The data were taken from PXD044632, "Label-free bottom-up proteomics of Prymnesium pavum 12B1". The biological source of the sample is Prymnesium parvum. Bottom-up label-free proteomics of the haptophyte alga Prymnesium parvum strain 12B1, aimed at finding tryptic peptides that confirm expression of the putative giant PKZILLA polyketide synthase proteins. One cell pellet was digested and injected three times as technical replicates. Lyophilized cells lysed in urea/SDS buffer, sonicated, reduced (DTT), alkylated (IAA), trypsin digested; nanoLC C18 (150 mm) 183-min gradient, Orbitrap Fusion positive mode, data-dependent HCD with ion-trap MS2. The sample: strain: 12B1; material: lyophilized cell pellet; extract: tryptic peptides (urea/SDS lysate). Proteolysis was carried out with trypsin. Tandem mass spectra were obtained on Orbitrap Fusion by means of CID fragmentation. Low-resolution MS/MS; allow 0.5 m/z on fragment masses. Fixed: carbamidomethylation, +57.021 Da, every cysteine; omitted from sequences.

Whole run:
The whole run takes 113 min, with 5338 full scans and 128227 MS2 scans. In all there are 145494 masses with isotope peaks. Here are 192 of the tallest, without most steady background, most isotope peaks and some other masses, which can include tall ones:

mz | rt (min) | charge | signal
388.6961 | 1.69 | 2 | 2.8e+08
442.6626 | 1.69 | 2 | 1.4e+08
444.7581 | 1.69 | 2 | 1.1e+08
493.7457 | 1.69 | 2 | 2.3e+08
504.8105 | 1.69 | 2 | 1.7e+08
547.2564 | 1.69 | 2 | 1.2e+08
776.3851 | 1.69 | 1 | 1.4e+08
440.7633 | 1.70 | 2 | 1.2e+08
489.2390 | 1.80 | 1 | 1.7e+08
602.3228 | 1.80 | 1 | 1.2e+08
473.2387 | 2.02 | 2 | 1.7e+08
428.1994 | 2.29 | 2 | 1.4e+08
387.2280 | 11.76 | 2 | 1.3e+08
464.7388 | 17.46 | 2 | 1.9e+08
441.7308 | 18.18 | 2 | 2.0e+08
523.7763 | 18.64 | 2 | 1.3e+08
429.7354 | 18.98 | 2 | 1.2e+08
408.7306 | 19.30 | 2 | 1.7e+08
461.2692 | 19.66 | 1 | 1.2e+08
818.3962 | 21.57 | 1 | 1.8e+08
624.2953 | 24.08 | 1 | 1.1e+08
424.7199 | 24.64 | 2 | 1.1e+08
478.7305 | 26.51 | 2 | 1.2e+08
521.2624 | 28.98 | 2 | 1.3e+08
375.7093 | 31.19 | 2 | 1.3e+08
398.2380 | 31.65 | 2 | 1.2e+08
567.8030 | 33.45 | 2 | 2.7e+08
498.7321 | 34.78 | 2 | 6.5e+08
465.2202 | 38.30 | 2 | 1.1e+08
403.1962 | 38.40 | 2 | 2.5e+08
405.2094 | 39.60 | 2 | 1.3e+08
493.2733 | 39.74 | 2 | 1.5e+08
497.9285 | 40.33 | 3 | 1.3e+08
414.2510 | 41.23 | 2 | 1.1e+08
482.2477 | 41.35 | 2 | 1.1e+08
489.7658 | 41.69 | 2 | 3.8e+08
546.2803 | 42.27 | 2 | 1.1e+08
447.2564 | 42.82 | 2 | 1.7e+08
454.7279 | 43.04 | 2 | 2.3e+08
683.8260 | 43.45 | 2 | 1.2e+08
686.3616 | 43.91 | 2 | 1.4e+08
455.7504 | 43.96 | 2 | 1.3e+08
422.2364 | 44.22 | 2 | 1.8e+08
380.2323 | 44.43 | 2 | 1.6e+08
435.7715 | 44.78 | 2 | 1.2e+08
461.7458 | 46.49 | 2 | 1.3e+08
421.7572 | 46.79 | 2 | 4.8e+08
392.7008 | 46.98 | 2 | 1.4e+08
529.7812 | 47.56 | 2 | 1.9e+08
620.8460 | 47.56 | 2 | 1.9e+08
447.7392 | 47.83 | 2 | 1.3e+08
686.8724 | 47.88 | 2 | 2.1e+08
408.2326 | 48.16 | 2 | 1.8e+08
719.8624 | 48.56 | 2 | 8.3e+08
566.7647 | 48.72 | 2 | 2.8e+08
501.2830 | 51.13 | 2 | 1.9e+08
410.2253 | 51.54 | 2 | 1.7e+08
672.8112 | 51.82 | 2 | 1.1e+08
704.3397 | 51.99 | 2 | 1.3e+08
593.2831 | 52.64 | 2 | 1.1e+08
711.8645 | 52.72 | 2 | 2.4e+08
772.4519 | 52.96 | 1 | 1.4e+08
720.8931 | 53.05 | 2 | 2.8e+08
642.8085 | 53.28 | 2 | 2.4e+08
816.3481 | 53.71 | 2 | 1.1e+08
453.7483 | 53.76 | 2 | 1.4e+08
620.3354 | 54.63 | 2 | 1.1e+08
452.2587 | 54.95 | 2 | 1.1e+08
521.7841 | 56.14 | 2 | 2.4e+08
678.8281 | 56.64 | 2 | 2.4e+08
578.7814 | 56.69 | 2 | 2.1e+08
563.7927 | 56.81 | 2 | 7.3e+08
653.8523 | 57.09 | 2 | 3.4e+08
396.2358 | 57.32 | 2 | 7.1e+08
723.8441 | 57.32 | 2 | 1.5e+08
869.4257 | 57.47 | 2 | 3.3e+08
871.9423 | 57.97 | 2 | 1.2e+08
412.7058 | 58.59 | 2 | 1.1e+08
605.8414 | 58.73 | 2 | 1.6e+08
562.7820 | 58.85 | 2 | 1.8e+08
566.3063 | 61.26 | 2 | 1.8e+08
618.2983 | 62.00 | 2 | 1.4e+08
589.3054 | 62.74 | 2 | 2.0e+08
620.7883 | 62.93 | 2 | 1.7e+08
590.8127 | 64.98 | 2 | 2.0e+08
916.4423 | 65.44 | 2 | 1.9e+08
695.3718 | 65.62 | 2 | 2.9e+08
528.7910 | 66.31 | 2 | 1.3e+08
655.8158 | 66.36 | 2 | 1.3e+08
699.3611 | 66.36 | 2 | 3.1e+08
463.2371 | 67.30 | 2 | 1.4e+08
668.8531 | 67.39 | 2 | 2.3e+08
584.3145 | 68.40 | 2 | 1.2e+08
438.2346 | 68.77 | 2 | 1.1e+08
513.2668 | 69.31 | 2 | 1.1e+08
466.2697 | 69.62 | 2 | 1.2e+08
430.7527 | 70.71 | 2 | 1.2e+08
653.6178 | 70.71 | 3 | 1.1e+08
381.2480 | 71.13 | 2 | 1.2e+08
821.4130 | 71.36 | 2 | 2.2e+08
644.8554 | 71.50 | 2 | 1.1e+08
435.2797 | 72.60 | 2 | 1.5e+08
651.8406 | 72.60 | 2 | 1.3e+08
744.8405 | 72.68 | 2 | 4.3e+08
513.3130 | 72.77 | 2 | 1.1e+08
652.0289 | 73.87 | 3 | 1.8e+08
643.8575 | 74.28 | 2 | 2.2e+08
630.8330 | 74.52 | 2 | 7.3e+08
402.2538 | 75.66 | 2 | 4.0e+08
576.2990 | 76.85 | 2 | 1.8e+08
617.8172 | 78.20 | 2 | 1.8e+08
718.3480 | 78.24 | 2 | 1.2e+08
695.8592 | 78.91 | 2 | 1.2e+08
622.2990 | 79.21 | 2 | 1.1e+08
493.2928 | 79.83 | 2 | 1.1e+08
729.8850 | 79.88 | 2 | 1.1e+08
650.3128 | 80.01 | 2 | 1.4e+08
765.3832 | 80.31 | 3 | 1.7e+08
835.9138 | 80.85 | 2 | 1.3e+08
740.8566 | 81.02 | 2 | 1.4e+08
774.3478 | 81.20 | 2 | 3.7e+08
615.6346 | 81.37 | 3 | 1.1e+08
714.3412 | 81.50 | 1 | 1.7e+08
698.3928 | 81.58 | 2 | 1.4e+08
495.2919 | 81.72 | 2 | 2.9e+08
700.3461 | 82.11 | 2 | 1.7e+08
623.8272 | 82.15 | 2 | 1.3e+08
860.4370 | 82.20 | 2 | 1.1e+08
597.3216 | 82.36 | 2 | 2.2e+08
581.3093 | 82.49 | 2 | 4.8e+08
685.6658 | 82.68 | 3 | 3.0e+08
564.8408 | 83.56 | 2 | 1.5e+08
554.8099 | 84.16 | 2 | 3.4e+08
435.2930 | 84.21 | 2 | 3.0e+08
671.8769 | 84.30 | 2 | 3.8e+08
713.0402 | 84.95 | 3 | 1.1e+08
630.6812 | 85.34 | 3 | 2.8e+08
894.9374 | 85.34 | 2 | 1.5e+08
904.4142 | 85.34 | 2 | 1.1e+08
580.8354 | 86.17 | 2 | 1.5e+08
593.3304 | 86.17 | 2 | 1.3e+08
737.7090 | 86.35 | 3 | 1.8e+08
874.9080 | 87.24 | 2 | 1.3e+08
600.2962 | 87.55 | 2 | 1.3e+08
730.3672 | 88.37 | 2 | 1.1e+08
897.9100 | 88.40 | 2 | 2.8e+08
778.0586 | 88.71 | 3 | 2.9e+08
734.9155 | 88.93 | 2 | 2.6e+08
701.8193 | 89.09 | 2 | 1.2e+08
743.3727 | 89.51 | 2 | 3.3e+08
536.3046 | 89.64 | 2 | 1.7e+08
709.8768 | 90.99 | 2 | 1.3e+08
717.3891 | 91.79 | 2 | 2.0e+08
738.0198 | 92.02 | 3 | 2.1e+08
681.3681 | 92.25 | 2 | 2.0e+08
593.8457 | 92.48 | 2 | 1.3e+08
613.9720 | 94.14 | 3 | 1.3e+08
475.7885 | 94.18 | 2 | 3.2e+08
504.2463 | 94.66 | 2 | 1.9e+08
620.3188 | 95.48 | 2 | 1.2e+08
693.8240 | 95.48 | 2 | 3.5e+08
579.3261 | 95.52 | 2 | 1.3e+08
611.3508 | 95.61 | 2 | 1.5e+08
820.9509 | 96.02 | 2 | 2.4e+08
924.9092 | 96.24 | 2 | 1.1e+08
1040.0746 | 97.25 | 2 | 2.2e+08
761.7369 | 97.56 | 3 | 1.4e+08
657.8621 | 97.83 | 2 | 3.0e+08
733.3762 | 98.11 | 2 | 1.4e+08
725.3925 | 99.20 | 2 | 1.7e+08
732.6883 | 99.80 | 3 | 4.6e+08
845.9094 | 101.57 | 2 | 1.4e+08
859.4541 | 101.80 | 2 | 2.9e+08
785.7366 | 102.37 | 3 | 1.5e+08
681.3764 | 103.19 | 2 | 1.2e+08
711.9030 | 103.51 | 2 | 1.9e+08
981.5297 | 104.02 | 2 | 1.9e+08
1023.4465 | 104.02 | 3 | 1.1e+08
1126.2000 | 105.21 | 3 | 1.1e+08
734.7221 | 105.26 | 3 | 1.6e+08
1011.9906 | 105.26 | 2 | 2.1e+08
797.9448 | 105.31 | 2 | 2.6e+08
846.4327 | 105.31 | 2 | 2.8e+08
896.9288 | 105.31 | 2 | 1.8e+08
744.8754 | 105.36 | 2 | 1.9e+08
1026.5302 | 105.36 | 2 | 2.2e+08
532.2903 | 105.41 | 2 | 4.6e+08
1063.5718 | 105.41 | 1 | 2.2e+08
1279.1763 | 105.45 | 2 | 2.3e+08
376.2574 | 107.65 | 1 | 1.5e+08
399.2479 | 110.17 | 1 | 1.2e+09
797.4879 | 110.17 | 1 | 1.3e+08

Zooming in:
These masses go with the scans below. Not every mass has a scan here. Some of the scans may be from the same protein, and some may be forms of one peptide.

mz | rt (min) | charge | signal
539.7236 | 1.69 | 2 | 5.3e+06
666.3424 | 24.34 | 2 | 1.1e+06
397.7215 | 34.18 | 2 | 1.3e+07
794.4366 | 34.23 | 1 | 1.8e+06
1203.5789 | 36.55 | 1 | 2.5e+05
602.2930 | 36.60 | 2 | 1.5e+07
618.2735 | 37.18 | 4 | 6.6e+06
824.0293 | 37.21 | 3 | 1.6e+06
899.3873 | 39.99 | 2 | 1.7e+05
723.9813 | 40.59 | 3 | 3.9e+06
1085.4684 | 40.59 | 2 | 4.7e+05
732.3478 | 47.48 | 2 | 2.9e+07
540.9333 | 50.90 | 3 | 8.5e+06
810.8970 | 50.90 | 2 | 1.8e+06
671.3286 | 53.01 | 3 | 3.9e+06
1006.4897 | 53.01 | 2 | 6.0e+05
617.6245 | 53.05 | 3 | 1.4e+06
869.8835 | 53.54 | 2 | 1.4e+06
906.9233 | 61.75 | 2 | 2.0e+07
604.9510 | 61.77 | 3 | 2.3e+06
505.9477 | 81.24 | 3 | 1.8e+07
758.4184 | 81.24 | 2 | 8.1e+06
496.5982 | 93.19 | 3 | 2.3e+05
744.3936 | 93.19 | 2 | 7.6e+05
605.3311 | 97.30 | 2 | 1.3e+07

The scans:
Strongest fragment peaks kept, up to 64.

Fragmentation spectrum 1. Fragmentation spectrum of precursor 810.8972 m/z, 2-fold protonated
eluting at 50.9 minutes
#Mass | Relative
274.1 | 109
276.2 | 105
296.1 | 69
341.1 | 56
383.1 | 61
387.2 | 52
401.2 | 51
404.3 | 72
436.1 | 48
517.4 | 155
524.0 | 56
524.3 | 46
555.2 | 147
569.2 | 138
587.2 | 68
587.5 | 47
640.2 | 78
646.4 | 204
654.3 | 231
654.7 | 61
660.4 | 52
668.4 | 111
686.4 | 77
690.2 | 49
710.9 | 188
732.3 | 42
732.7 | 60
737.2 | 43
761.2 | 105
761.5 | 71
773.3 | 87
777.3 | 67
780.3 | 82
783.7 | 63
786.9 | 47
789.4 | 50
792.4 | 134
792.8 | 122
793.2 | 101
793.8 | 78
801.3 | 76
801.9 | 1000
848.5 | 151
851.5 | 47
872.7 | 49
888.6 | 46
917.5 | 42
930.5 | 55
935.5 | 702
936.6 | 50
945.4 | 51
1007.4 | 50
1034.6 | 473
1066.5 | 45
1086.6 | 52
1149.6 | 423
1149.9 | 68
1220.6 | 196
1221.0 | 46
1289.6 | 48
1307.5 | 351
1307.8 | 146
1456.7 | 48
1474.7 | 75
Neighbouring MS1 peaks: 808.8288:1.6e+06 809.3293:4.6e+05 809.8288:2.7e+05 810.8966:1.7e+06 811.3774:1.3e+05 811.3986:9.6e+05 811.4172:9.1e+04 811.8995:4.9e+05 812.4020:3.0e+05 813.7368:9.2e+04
Assigned peaks: 276.2: y2; 404.3: y3; 517.4: y4; 646.4: y5; 761.5: y6; 848.5: y7; 935.5: y8; 1034.6: y9; 1149.6: y10; 1220.6: y11; 1307.5: y12; 654.3: y12++; 710.9: y13++; 401.2: b4; 587.2: b6; 686.4: b7; 773.3: b8; 1474.7: b14; 387.2: y3-NH3; 917.5: y8-H2O; 1289.6: y12-H2O; 296.1: b3-H2O; 569.2: b6-H2O; 668.4: b7-H2O; 1086.6: b11-H2O; 1456.7: b14-H2O; 801.9: precursor-H2O++; 936.6: y8 isotope
Call: EAISADVSSDELKEK
How sure: very high
Source protein: Uncharacterized protein (AB1Y20_008912, A0AB34K312)

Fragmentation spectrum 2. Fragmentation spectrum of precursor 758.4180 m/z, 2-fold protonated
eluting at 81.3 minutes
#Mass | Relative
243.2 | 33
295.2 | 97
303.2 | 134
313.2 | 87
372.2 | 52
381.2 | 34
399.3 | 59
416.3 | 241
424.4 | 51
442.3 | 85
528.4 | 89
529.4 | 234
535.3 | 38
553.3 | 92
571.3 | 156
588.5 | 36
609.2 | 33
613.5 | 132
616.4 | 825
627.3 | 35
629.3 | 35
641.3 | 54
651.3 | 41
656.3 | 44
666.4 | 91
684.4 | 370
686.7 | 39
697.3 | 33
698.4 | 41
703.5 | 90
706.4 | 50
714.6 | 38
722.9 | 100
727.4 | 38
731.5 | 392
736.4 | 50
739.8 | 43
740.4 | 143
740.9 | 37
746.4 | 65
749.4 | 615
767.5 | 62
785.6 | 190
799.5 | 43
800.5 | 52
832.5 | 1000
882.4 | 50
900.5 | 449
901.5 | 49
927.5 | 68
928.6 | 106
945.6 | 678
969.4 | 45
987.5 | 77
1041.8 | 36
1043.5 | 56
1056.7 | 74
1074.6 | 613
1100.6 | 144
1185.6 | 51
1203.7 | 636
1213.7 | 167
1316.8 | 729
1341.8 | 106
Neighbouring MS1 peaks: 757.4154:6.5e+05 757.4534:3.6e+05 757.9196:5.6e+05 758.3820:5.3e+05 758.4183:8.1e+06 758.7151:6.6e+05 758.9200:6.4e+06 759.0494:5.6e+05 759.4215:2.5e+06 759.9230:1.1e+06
Assigned peaks: 303.2: y2; 416.3: y3; 529.4: y4; 616.4: y5; 731.5: y6; 832.5: y7; 945.6: y8; 1074.6: y9; 1203.7: y10; 1316.8: y11; 722.9: y12++; 313.2: b3; 442.3: b4; 571.3: b5; 684.4: b6; 785.6: b7; 900.5: b8; 987.5: b9; 1100.6: b10; 1213.7: b11; 1341.8: b12; 399.3: y3-NH3; 927.5: y8-H2O; 928.6: y8-NH3; 1056.7: y9-H2O; 1185.6: y10-H2O; 295.2: b3-H2O; 424.4: b4-H2O; 553.3: b5-H2O; 666.4: b6-H2O; 767.5: b7-H2O; 882.4: b8-H2O; 749.4: precursor-H2O++; 901.5: b8 isotope
Call: AKLEELTDSLIQR
How sure: very high
Source protein: Uncharacterized protein (AB1Y20_008912, A0AB34K312)

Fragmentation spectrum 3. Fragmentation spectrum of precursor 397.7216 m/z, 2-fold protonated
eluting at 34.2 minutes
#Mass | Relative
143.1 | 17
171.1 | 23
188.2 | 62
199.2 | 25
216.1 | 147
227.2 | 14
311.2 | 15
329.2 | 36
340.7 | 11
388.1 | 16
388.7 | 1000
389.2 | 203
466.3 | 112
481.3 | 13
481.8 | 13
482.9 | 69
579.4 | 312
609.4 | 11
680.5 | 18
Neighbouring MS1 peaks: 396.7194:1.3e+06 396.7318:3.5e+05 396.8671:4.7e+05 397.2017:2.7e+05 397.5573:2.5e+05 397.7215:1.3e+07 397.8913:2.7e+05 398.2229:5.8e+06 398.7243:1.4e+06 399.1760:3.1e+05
Assigned peaks: 466.3: y4; 579.4: y5; 216.1: b2; 329.2: b3; 199.2: b2-NH3; 311.2: b3-H2O; 188.2: a2; 388.7: precursor-H2O++
Call: NTIFATK
How sure: very high
Source protein: Uncharacterized protein (AB1Y20_008912, A0AB34K312)

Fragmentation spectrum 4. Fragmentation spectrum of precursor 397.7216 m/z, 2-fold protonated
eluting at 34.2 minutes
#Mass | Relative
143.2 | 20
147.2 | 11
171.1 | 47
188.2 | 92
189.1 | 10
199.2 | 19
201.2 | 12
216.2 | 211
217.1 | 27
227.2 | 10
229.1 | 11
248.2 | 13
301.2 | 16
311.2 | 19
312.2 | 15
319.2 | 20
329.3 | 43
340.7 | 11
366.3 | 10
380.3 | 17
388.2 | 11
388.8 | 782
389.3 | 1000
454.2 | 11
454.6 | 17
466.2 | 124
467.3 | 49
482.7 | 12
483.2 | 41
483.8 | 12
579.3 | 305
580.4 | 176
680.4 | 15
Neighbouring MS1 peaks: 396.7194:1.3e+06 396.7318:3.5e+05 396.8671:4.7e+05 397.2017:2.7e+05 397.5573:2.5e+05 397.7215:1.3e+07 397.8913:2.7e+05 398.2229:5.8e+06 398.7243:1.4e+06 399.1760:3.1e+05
The same precursor as scan 3 and at about the same time. Recurring here: that scan's b2, b3, y4 and y5.
Assigned peaks: 319.2: y3; 466.2: y4; 579.3: y5; 216.2: b2; 329.3: b3; 188.2: a2; 388.8: precursor-H2O++; 467.3: y4 isotope
Call: NTIFATK
How sure: very high
Source protein: Uncharacterized protein (AB1Y20_008912, A0AB34K312)

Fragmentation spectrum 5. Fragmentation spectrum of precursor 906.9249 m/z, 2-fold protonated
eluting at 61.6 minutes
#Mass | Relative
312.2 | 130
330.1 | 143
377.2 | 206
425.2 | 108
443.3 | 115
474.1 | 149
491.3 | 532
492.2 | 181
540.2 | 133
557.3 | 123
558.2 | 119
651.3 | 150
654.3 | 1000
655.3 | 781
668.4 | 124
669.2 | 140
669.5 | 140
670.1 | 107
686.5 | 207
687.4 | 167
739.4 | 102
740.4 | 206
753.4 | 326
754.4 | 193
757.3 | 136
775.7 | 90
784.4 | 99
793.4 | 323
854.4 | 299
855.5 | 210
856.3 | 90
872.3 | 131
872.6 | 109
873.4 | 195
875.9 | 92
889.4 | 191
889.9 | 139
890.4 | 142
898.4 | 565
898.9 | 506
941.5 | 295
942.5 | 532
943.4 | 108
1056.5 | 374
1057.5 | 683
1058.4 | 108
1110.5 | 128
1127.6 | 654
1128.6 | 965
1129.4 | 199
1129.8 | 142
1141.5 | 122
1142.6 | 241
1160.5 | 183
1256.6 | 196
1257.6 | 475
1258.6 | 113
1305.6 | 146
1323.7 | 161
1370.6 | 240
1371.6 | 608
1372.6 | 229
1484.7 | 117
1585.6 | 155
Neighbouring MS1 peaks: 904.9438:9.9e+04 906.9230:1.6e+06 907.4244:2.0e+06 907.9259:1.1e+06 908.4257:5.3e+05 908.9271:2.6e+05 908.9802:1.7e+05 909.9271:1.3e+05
Assigned peaks: 377.2: y3; 491.3: y4; 654.3: y5; 753.4: y6; 854.4: y7; 941.5: y8; 1056.5: y9; 1127.6: y10; 1256.6: y11; 1370.6: y12; 330.1: b3; 443.3: b4; 557.3: b5; 686.5: b6; 757.3: b7; 872.3: b8; 474.1: y4-NH3; 1110.5: y10-NH3; 312.2: b3-H2O; 425.2: b4-H2O; 668.4: b6-H2O; 739.4: b7-H2O; 740.4: b7-NH3; 1141.5: b11-H2O; 1142.6: b11-NH3; 1305.6: b12-NH3; 492.2: y4 isotope; 754.4: y6 isotope; 855.5: y7 isotope
Call: VETLNEADSTVYNTEK
How sure: very high
Source protein: Uncharacterized protein (AB1Y20_008912, A0AB34K312)

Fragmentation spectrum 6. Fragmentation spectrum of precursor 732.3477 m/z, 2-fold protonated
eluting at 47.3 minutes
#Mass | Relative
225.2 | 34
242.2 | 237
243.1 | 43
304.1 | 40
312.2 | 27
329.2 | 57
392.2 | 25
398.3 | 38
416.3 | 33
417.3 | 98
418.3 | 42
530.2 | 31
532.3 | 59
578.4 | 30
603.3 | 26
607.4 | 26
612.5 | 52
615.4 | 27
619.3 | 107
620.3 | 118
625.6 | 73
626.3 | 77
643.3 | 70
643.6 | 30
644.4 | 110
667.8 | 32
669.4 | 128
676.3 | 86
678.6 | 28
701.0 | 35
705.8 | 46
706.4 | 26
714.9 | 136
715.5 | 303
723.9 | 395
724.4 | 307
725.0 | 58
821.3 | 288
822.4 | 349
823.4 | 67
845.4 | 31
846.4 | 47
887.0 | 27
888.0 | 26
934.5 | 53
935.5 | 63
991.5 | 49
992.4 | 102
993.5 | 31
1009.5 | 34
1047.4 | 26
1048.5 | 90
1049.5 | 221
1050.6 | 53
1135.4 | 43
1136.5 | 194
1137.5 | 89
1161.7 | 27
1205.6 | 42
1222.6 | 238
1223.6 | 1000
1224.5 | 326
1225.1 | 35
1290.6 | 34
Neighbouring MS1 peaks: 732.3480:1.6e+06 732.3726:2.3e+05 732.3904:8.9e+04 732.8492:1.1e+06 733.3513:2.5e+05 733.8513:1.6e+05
Assigned peaks: 304.1: y2; 417.3: y3; 532.3: y4; 619.3: y5; 821.3: y7; 934.5: y8; 991.5: y9; 1048.5: y10; 1222.6: y12; 242.2: b2; 329.2: b3; 416.3: b4; 530.2: b6; 643.3: b7; 845.4: b9; 1047.4: b11; 1205.6: y12-NH3; 225.2: b2-NH3; 312.2: b3-NH3; 398.3: b4-H2O; 626.3: b7-NH3; 615.4: a7
Call: IQSSGGLSDSDIER
How sure: very high
Source protein: Uncharacterized protein (AB1Y20_008912, A0AB34K312)

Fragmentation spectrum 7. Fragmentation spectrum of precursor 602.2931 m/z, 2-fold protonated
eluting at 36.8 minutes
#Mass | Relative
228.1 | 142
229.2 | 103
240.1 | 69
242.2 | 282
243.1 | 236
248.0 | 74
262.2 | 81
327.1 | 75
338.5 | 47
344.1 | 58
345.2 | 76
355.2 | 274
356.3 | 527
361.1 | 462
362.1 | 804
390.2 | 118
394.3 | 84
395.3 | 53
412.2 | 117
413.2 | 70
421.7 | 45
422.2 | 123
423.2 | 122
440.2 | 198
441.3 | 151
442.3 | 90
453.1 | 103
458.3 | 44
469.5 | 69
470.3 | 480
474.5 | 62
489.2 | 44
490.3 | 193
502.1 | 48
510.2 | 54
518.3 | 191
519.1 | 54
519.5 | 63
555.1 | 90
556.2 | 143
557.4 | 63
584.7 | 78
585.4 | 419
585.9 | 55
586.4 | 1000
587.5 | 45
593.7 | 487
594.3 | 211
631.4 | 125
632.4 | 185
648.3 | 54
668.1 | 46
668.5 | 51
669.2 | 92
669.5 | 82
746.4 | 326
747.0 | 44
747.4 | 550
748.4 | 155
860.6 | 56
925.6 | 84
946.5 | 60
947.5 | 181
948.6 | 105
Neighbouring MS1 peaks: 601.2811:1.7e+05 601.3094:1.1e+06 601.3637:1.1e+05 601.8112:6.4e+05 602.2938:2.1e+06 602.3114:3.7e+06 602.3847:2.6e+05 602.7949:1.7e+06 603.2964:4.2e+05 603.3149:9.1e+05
Assigned peaks: 262.2: y2; 390.2: y3; 518.3: y4; 631.4: y5; 746.4: y6; 946.5: y8; 345.2: b3; 458.3: b4; 240.1: b2-H2O; 327.1: b3-H2O; 440.2: b4-H2O; 555.1: b5-H2O; 556.2: b5-NH3
Call: EQSIDLQQDK
How sure: very high
Source protein: Uncharacterized protein (AB1Y20_008912, A0AB34K312)

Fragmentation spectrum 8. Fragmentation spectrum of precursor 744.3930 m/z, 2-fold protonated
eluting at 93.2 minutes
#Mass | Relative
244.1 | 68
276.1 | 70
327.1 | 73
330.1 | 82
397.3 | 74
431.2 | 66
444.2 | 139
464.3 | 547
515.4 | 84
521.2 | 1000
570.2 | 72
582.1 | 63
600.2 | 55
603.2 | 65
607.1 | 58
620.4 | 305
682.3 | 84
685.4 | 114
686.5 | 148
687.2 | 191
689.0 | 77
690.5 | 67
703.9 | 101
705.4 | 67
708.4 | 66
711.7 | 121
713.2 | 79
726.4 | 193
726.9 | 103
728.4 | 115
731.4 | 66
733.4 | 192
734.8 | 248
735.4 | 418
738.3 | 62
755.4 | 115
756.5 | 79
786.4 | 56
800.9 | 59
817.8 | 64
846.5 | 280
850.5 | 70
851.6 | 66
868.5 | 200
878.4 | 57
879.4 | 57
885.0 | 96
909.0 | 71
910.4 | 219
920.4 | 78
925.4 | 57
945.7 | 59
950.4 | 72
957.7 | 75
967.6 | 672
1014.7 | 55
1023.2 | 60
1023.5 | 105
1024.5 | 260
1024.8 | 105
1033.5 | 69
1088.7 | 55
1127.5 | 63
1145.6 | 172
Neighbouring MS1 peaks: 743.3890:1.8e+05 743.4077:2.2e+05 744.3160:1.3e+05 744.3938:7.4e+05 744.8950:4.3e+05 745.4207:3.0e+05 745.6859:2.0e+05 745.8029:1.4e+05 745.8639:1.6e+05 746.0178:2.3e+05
Assigned peaks: 276.1: y2; 464.3: y4; 521.2: y5; 620.4: y6; 733.4: y7; 846.5: y8; 1145.6: y11; 244.1: b2; 755.4: b7; 868.5: b8; 967.6: b9; 1024.5: b10; 397.3: b4-NH3; 738.3: b7-NH3; 850.5: b8-H2O; 735.4: precursor-H2O++
Call: NEVAEVILVGGMTR
How sure: very high
Source protein: Uncharacterized protein (AB1Y20_008912, A0AB34K312)

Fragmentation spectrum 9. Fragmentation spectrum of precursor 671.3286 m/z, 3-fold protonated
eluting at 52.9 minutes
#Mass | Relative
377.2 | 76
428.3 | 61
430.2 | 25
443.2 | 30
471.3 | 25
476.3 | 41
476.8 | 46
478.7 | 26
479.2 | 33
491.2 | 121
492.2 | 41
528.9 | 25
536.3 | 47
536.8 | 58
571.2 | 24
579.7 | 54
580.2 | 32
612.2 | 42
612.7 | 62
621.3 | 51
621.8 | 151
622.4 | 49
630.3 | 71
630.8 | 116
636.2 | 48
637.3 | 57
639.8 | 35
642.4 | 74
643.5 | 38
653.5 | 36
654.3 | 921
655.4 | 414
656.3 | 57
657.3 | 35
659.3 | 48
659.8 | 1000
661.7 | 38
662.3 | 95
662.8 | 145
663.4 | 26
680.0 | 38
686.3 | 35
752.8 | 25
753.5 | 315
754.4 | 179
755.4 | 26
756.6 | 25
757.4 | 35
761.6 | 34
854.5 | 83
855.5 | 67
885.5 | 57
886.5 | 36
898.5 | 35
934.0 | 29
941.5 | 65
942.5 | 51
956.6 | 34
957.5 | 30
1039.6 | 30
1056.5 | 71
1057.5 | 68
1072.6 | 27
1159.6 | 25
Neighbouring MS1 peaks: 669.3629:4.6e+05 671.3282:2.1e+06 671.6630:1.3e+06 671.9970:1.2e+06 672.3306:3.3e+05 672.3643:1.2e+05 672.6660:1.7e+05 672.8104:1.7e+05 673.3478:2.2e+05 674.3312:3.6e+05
Against scan 5, the neutral mass is about 199.13 Da heavier. The peaks in common include that scan's y3, y4, y5, y6, y7, y8 and y9. Shifted by that mass: scan 5's b4 to 642.4 (b6 here), b6 to 885.5 (b8 here), b7 to 956.6 (b9 here).
Assigned peaks: 377.2: y3; 491.2: y4; 654.3: y5; 753.5: y6; 854.5: y7; 941.5: y8; 1056.5: y9; 528.9: y9++; 428.3: b4; 642.4: b6; 885.5: b8; 956.6: b9; 536.3: b10++; 630.8: b12++; 680.0: b13++; 637.3: y5-NH3; 492.2: y4 isotope; 643.5: b6 isotope; 655.4: y5 isotope; 754.4: y6 isotope; 886.5: b8 isotope
Call: AKVETLNEADSTVYNTEK
How sure: very high
Source protein: Uncharacterized protein (AB1Y20_008912, A0AB34K312)

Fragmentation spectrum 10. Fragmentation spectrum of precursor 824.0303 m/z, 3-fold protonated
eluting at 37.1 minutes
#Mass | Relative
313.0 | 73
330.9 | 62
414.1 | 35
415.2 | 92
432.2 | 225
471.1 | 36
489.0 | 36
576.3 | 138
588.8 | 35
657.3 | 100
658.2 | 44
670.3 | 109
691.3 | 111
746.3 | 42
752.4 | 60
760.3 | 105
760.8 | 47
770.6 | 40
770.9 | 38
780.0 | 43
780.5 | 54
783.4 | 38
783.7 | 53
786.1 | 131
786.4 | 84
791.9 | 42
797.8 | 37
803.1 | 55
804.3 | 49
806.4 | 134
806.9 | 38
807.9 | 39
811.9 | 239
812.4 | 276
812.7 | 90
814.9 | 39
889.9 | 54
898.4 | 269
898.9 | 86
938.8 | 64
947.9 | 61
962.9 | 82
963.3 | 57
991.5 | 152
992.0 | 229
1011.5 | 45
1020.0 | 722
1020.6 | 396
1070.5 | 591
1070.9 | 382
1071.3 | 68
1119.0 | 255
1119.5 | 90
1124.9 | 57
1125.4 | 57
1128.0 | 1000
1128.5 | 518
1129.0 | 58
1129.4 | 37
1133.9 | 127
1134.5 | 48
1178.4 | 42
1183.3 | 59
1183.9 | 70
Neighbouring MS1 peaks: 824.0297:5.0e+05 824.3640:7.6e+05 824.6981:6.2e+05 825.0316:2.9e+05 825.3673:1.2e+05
Assigned peaks: 576.3: y5; 691.3: y6; 588.8: y10++; 670.3: y11++; 770.6: y13++; 898.4: y15++; 962.9: y16++; 991.5: y17++; 1020.0: y18++; 1070.5: y19++; 1128.0: y20++; 432.2: b4; 947.9: b17++; 1133.9: b20++; 1119.0: y20-H2O++; 313.0: b3-H2O; 414.1: b4-H2O; 415.2: b4-NH3; 471.1: b5-H2O; 657.3: b7-H2O; 786.1: y21+++ or b8-NH3
Call: NTDTGGEQQAEYEEVKDEKDGK
How sure: very high
Source protein: Uncharacterized protein (AB1Y20_008912, A0AB34K312)

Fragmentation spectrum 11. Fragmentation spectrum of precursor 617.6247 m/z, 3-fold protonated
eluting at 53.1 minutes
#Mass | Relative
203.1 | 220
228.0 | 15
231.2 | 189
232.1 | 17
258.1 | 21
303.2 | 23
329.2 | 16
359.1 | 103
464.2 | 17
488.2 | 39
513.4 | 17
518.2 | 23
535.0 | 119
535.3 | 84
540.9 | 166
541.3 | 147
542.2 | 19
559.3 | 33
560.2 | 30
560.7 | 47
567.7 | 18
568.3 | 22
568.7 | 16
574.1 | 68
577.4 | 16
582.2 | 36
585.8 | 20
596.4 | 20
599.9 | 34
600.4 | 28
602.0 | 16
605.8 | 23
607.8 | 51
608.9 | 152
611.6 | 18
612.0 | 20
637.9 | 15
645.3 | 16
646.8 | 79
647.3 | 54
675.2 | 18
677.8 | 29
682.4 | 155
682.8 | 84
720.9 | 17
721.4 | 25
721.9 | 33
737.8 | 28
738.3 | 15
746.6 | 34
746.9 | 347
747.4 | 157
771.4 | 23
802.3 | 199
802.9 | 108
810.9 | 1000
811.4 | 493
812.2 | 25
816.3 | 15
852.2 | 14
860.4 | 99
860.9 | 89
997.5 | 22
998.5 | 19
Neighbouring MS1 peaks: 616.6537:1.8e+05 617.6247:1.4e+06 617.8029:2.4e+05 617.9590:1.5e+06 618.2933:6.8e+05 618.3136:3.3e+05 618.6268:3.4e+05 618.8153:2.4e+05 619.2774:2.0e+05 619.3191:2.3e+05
Assigned peaks: 303.2: y2; 746.6: y6; 682.4: y12++; 746.9: y13++; 810.9: y14++; 860.4: y15++; 231.2: b2; 359.1: b3; 488.2: b4; 559.3: b5; 203.1: a2; 541.3: b5-H2O or y14+++; 802.3: y14-H2O++ or y14-NH3++
Call: MVQEAEQFAAADQERK
How sure: very high
Source protein: Uncharacterized protein (AB1Y20_008912, A0AB34K312)

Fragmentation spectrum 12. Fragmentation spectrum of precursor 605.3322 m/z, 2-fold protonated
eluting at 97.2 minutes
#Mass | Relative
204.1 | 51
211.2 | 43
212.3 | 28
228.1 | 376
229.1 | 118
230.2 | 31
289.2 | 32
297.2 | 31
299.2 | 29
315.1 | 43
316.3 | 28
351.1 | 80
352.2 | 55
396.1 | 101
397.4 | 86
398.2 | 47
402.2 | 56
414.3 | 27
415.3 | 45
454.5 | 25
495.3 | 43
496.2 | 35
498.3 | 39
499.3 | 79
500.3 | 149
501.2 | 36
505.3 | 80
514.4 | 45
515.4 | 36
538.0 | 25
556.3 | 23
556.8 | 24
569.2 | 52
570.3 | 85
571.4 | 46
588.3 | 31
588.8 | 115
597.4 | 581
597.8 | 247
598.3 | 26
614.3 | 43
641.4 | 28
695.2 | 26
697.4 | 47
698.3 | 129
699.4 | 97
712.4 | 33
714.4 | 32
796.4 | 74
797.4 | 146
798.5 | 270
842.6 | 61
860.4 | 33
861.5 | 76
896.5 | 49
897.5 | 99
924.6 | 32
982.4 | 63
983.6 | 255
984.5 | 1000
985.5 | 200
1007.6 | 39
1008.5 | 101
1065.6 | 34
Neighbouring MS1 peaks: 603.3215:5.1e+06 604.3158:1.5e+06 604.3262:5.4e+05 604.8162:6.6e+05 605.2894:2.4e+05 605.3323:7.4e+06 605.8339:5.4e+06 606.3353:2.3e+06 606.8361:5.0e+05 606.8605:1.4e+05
Assigned peaks: 204.1: y2; 351.1: y3; 498.3: y4; 569.2: y5; 697.4: y6; 796.4: y7; 982.4: y9; 228.1: b2; 315.1: b3; 414.3: b4; 641.4: b6; 712.4: b7; 297.2: b3-H2O; 396.1: b4-H2O; 495.3: b5-H2O
Call: VQSVVQAFFGK
How sure: very high
Source protein: Uncharacterized protein (AB1Y20_008912, A0AB34K312)

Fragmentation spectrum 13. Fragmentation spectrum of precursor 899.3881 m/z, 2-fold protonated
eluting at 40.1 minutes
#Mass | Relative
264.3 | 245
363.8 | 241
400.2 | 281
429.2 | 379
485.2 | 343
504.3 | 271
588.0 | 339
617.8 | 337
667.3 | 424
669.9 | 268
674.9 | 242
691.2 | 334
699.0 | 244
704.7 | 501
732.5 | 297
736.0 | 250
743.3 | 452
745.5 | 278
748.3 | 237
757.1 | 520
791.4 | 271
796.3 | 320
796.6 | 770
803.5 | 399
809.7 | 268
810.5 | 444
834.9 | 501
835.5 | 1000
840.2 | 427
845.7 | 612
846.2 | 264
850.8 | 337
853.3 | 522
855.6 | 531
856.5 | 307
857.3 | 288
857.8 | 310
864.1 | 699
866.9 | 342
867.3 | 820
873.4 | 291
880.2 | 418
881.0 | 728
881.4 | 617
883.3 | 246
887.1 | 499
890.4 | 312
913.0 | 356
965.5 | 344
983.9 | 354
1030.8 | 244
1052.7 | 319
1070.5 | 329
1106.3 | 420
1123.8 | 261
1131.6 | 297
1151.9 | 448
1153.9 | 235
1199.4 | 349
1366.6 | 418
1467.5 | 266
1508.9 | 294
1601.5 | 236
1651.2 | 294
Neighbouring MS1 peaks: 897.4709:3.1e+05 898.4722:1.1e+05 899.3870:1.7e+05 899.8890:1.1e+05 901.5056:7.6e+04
Assigned peaks: 504.3: y4; 667.3: y5; 796.3: y6; 867.3: y7; 1123.8: y9; 1366.6: y12; 1467.5: y13; 803.5: b8; 1131.6: b11; 674.9: y12-H2O++ or b7; 890.4: precursor-H2O++
Call: NTDTGGEQQAEYEEVK
How sure: very high
Source protein: Uncharacterized protein (AB1Y20_008912, A0AB34K312)

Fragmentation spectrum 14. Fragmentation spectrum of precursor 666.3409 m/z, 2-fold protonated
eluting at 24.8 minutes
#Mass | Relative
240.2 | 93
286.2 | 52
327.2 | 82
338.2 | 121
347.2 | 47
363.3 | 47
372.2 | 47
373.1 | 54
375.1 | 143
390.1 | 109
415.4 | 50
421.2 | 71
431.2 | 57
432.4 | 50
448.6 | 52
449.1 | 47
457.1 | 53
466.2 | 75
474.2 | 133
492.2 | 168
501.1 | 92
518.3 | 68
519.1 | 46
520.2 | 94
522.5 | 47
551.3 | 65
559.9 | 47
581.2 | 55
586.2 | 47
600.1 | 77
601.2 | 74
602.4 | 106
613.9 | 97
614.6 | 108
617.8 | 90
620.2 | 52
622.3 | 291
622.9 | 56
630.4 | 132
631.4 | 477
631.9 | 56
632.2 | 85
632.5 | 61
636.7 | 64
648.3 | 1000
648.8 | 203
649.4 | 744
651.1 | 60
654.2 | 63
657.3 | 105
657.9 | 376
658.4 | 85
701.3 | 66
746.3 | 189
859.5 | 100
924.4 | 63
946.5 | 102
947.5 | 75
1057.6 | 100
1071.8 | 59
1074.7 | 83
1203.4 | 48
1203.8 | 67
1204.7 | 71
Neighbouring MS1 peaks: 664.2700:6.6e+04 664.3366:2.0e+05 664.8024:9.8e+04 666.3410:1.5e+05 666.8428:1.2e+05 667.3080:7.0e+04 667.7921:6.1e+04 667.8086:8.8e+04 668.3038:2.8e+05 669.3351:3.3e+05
Compared with scan 7, the neutral mass is about 128.10 Da heavier. Recurring here: scan 7's y3, y4, y5, y6 and y8. Moved by the same mass: scan 7's b4 to 586.2 (b5 here).
Assigned peaks: 390.1: y3; 518.3: y4; 631.4: y5; 746.3: y6; 859.5: y7; 946.5: y8; 474.2: y8++; 1074.7: y9; 602.4: y10++; 586.2: b5; 701.3: b6; 372.2: y3-H2O; 373.1: y3-NH3; 1057.6: y9-NH3; 240.2: b2-H2O; 924.4: b8-H2O; 657.3: precursor-H2O++; 947.5: y8 isotope
Call: KEQSIDLQQDK
How sure: very high
Source protein: Uncharacterized protein (AB1Y20_008912, A0AB34K312)

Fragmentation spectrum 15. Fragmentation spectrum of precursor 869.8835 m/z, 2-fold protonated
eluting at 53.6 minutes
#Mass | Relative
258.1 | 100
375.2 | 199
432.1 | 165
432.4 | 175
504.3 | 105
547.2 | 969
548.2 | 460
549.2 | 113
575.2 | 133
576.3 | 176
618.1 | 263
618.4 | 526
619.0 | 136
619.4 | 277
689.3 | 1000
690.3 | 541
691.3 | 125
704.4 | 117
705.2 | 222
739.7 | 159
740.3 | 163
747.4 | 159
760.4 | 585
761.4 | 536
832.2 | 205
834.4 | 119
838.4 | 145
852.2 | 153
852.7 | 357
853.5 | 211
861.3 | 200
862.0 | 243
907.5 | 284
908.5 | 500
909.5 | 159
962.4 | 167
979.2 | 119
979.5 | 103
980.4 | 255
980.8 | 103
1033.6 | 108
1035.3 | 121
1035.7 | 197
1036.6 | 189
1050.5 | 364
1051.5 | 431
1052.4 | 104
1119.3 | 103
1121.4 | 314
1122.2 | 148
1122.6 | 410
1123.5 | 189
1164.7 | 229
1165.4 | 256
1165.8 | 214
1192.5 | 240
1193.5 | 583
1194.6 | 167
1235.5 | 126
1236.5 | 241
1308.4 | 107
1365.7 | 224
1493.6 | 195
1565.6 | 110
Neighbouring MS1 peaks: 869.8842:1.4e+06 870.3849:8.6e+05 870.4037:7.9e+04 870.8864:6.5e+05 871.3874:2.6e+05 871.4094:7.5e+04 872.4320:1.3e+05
Assigned peaks: 432.4: y3; 547.2: y4; 618.1: y5; 689.3: y6; 760.4: y7; 907.5: y8; 1035.7: y9; 1164.7: y10; 1235.5: y11; 375.2: b3; 504.3: b4; 575.2: b5; 704.4: b6; 832.2: b7; 979.5: b8; 1050.5: b9; 1121.4: b10; 1192.5: b11; 962.4: b8-NH3; 548.2: y4 isotope; 690.3: y6 isotope
Call: M[+15.9949]VQEAEQFAAADQER
How sure: very high
Source protein: Uncharacterized protein (AB1Y20_008912, A0AB34K312)

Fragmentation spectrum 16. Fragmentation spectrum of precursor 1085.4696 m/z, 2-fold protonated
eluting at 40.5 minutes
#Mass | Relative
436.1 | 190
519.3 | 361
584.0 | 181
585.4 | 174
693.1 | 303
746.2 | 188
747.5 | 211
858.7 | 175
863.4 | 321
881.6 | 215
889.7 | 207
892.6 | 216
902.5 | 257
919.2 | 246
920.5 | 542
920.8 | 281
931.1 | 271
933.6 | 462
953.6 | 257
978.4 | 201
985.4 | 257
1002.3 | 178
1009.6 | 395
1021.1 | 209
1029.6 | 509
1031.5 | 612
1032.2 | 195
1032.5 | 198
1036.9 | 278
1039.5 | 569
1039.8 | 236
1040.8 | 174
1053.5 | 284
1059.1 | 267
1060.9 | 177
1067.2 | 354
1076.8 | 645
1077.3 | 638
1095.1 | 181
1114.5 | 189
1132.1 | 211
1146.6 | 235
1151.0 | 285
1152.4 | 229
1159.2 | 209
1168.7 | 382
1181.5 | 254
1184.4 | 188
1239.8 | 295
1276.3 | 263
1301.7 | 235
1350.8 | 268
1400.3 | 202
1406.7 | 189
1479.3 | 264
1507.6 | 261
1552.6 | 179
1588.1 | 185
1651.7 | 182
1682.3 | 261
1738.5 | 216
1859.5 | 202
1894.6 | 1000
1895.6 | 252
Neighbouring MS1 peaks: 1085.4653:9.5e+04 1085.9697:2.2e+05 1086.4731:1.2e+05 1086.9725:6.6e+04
Compared with scan 13, this peptide measures about 372.16 Da heavier. Moved by the same mass: that scan's y5 to 1039.5 (y8 here), y6 to 1168.7 (y9 here), y7 to 1239.8 (y10 here), y12 to 1738.5 (y15 here).
Assigned peaks: 519.3: y4; 747.5: y6; 1039.5: y8; 1168.7: y9; 1239.8: y10; 1738.5: y15; 920.5: y16++; 1002.3: b10; 1552.6: b14; 1651.7: b15; 1894.6: b17; 985.4: b10-NH3; 1114.5: b11-NH3; 1076.8: precursor-H2O++; 1077.3: precursor-NH3++; 1895.6: b17 isotope
Call: NTDTGGEQQAEYEEVKDEK
How sure: very high
Source protein: Uncharacterized protein (AB1Y20_008912, A0AB34K312)

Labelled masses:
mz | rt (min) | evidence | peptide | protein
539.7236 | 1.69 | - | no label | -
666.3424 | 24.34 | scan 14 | KEQSIDLQQDK | Uncharacterized protein (A0AB34K312)
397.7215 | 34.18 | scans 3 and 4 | NTIFATK | Uncharacterized protein (A0AB34K312)
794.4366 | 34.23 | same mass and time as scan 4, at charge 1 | NTIFATK | Uncharacterized protein (A0AB34K312)
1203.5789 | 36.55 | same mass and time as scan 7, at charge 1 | EQSIDLQQDK | Uncharacterized protein (A0AB34K312)
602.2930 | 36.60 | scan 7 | EQSIDLQQDK | Uncharacterized protein (A0AB34K312)
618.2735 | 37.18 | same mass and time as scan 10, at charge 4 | NTDTGGEQQAEYEEVKDEKDGK | Uncharacterized protein (A0AB34K312)
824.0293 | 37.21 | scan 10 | NTDTGGEQQAEYEEVKDEKDGK | Uncharacterized protein (A0AB34K312)
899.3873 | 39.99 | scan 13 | NTDTGGEQQAEYEEVK | Uncharacterized protein (A0AB34K312)
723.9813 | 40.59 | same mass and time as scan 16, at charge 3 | NTDTGGEQQAEYEEVKDEK | Uncharacterized protein (A0AB34K312)
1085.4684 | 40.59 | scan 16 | NTDTGGEQQAEYEEVKDEK | Uncharacterized protein (A0AB34K312)
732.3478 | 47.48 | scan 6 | IQSSGGLSDSDIER | Uncharacterized protein (A0AB34K312)
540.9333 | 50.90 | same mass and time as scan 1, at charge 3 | EAISADVSSDELKEK | Uncharacterized protein (A0AB34K312)
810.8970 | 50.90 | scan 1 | EAISADVSSDELKEK | Uncharacterized protein (A0AB34K312)
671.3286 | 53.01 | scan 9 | AKVETLNEADSTVYNTEK | Uncharacterized protein (A0AB34K312)
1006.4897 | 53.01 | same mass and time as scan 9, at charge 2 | AKVETLNEADSTVYNTEK | Uncharacterized protein (A0AB34K312)
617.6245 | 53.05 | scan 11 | MVQEAEQFAAADQERK | Uncharacterized protein (A0AB34K312)
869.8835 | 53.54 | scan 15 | M[+15.9949]VQEAEQFAAADQER | Uncharacterized protein (A0AB34K312)
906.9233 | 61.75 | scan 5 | VETLNEADSTVYNTEK | Uncharacterized protein (A0AB34K312)
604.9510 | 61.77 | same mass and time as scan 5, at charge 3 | VETLNEADSTVYNTEK | Uncharacterized protein (A0AB34K312)
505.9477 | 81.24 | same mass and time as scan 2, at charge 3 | AKLEELTDSLIQR | Uncharacterized protein (A0AB34K312)
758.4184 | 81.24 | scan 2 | AKLEELTDSLIQR | Uncharacterized protein (A0AB34K312)
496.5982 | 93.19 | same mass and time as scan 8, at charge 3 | NEVAEVILVGGMTR | Uncharacterized protein (A0AB34K312)
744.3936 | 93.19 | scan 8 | NEVAEVILVGGMTR | Uncharacterized protein (A0AB34K312)
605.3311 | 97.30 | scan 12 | VQSVVQAFFGK | Uncharacterized protein (A0AB34K312)

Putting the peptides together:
- Scans 1, 2, 3, 4, 5, 6, 7, 8, 9, 10, 11, 12, 13, 14, 15 and 16: 15 peptides of Uncharacterized protein (AB1Y20_008912, A0AB34K312). These scans cover residues 102-108, 279-289, 336-348, 365-378, 382-392, 534-581, 607-621 and 639-660 of its 664 residues.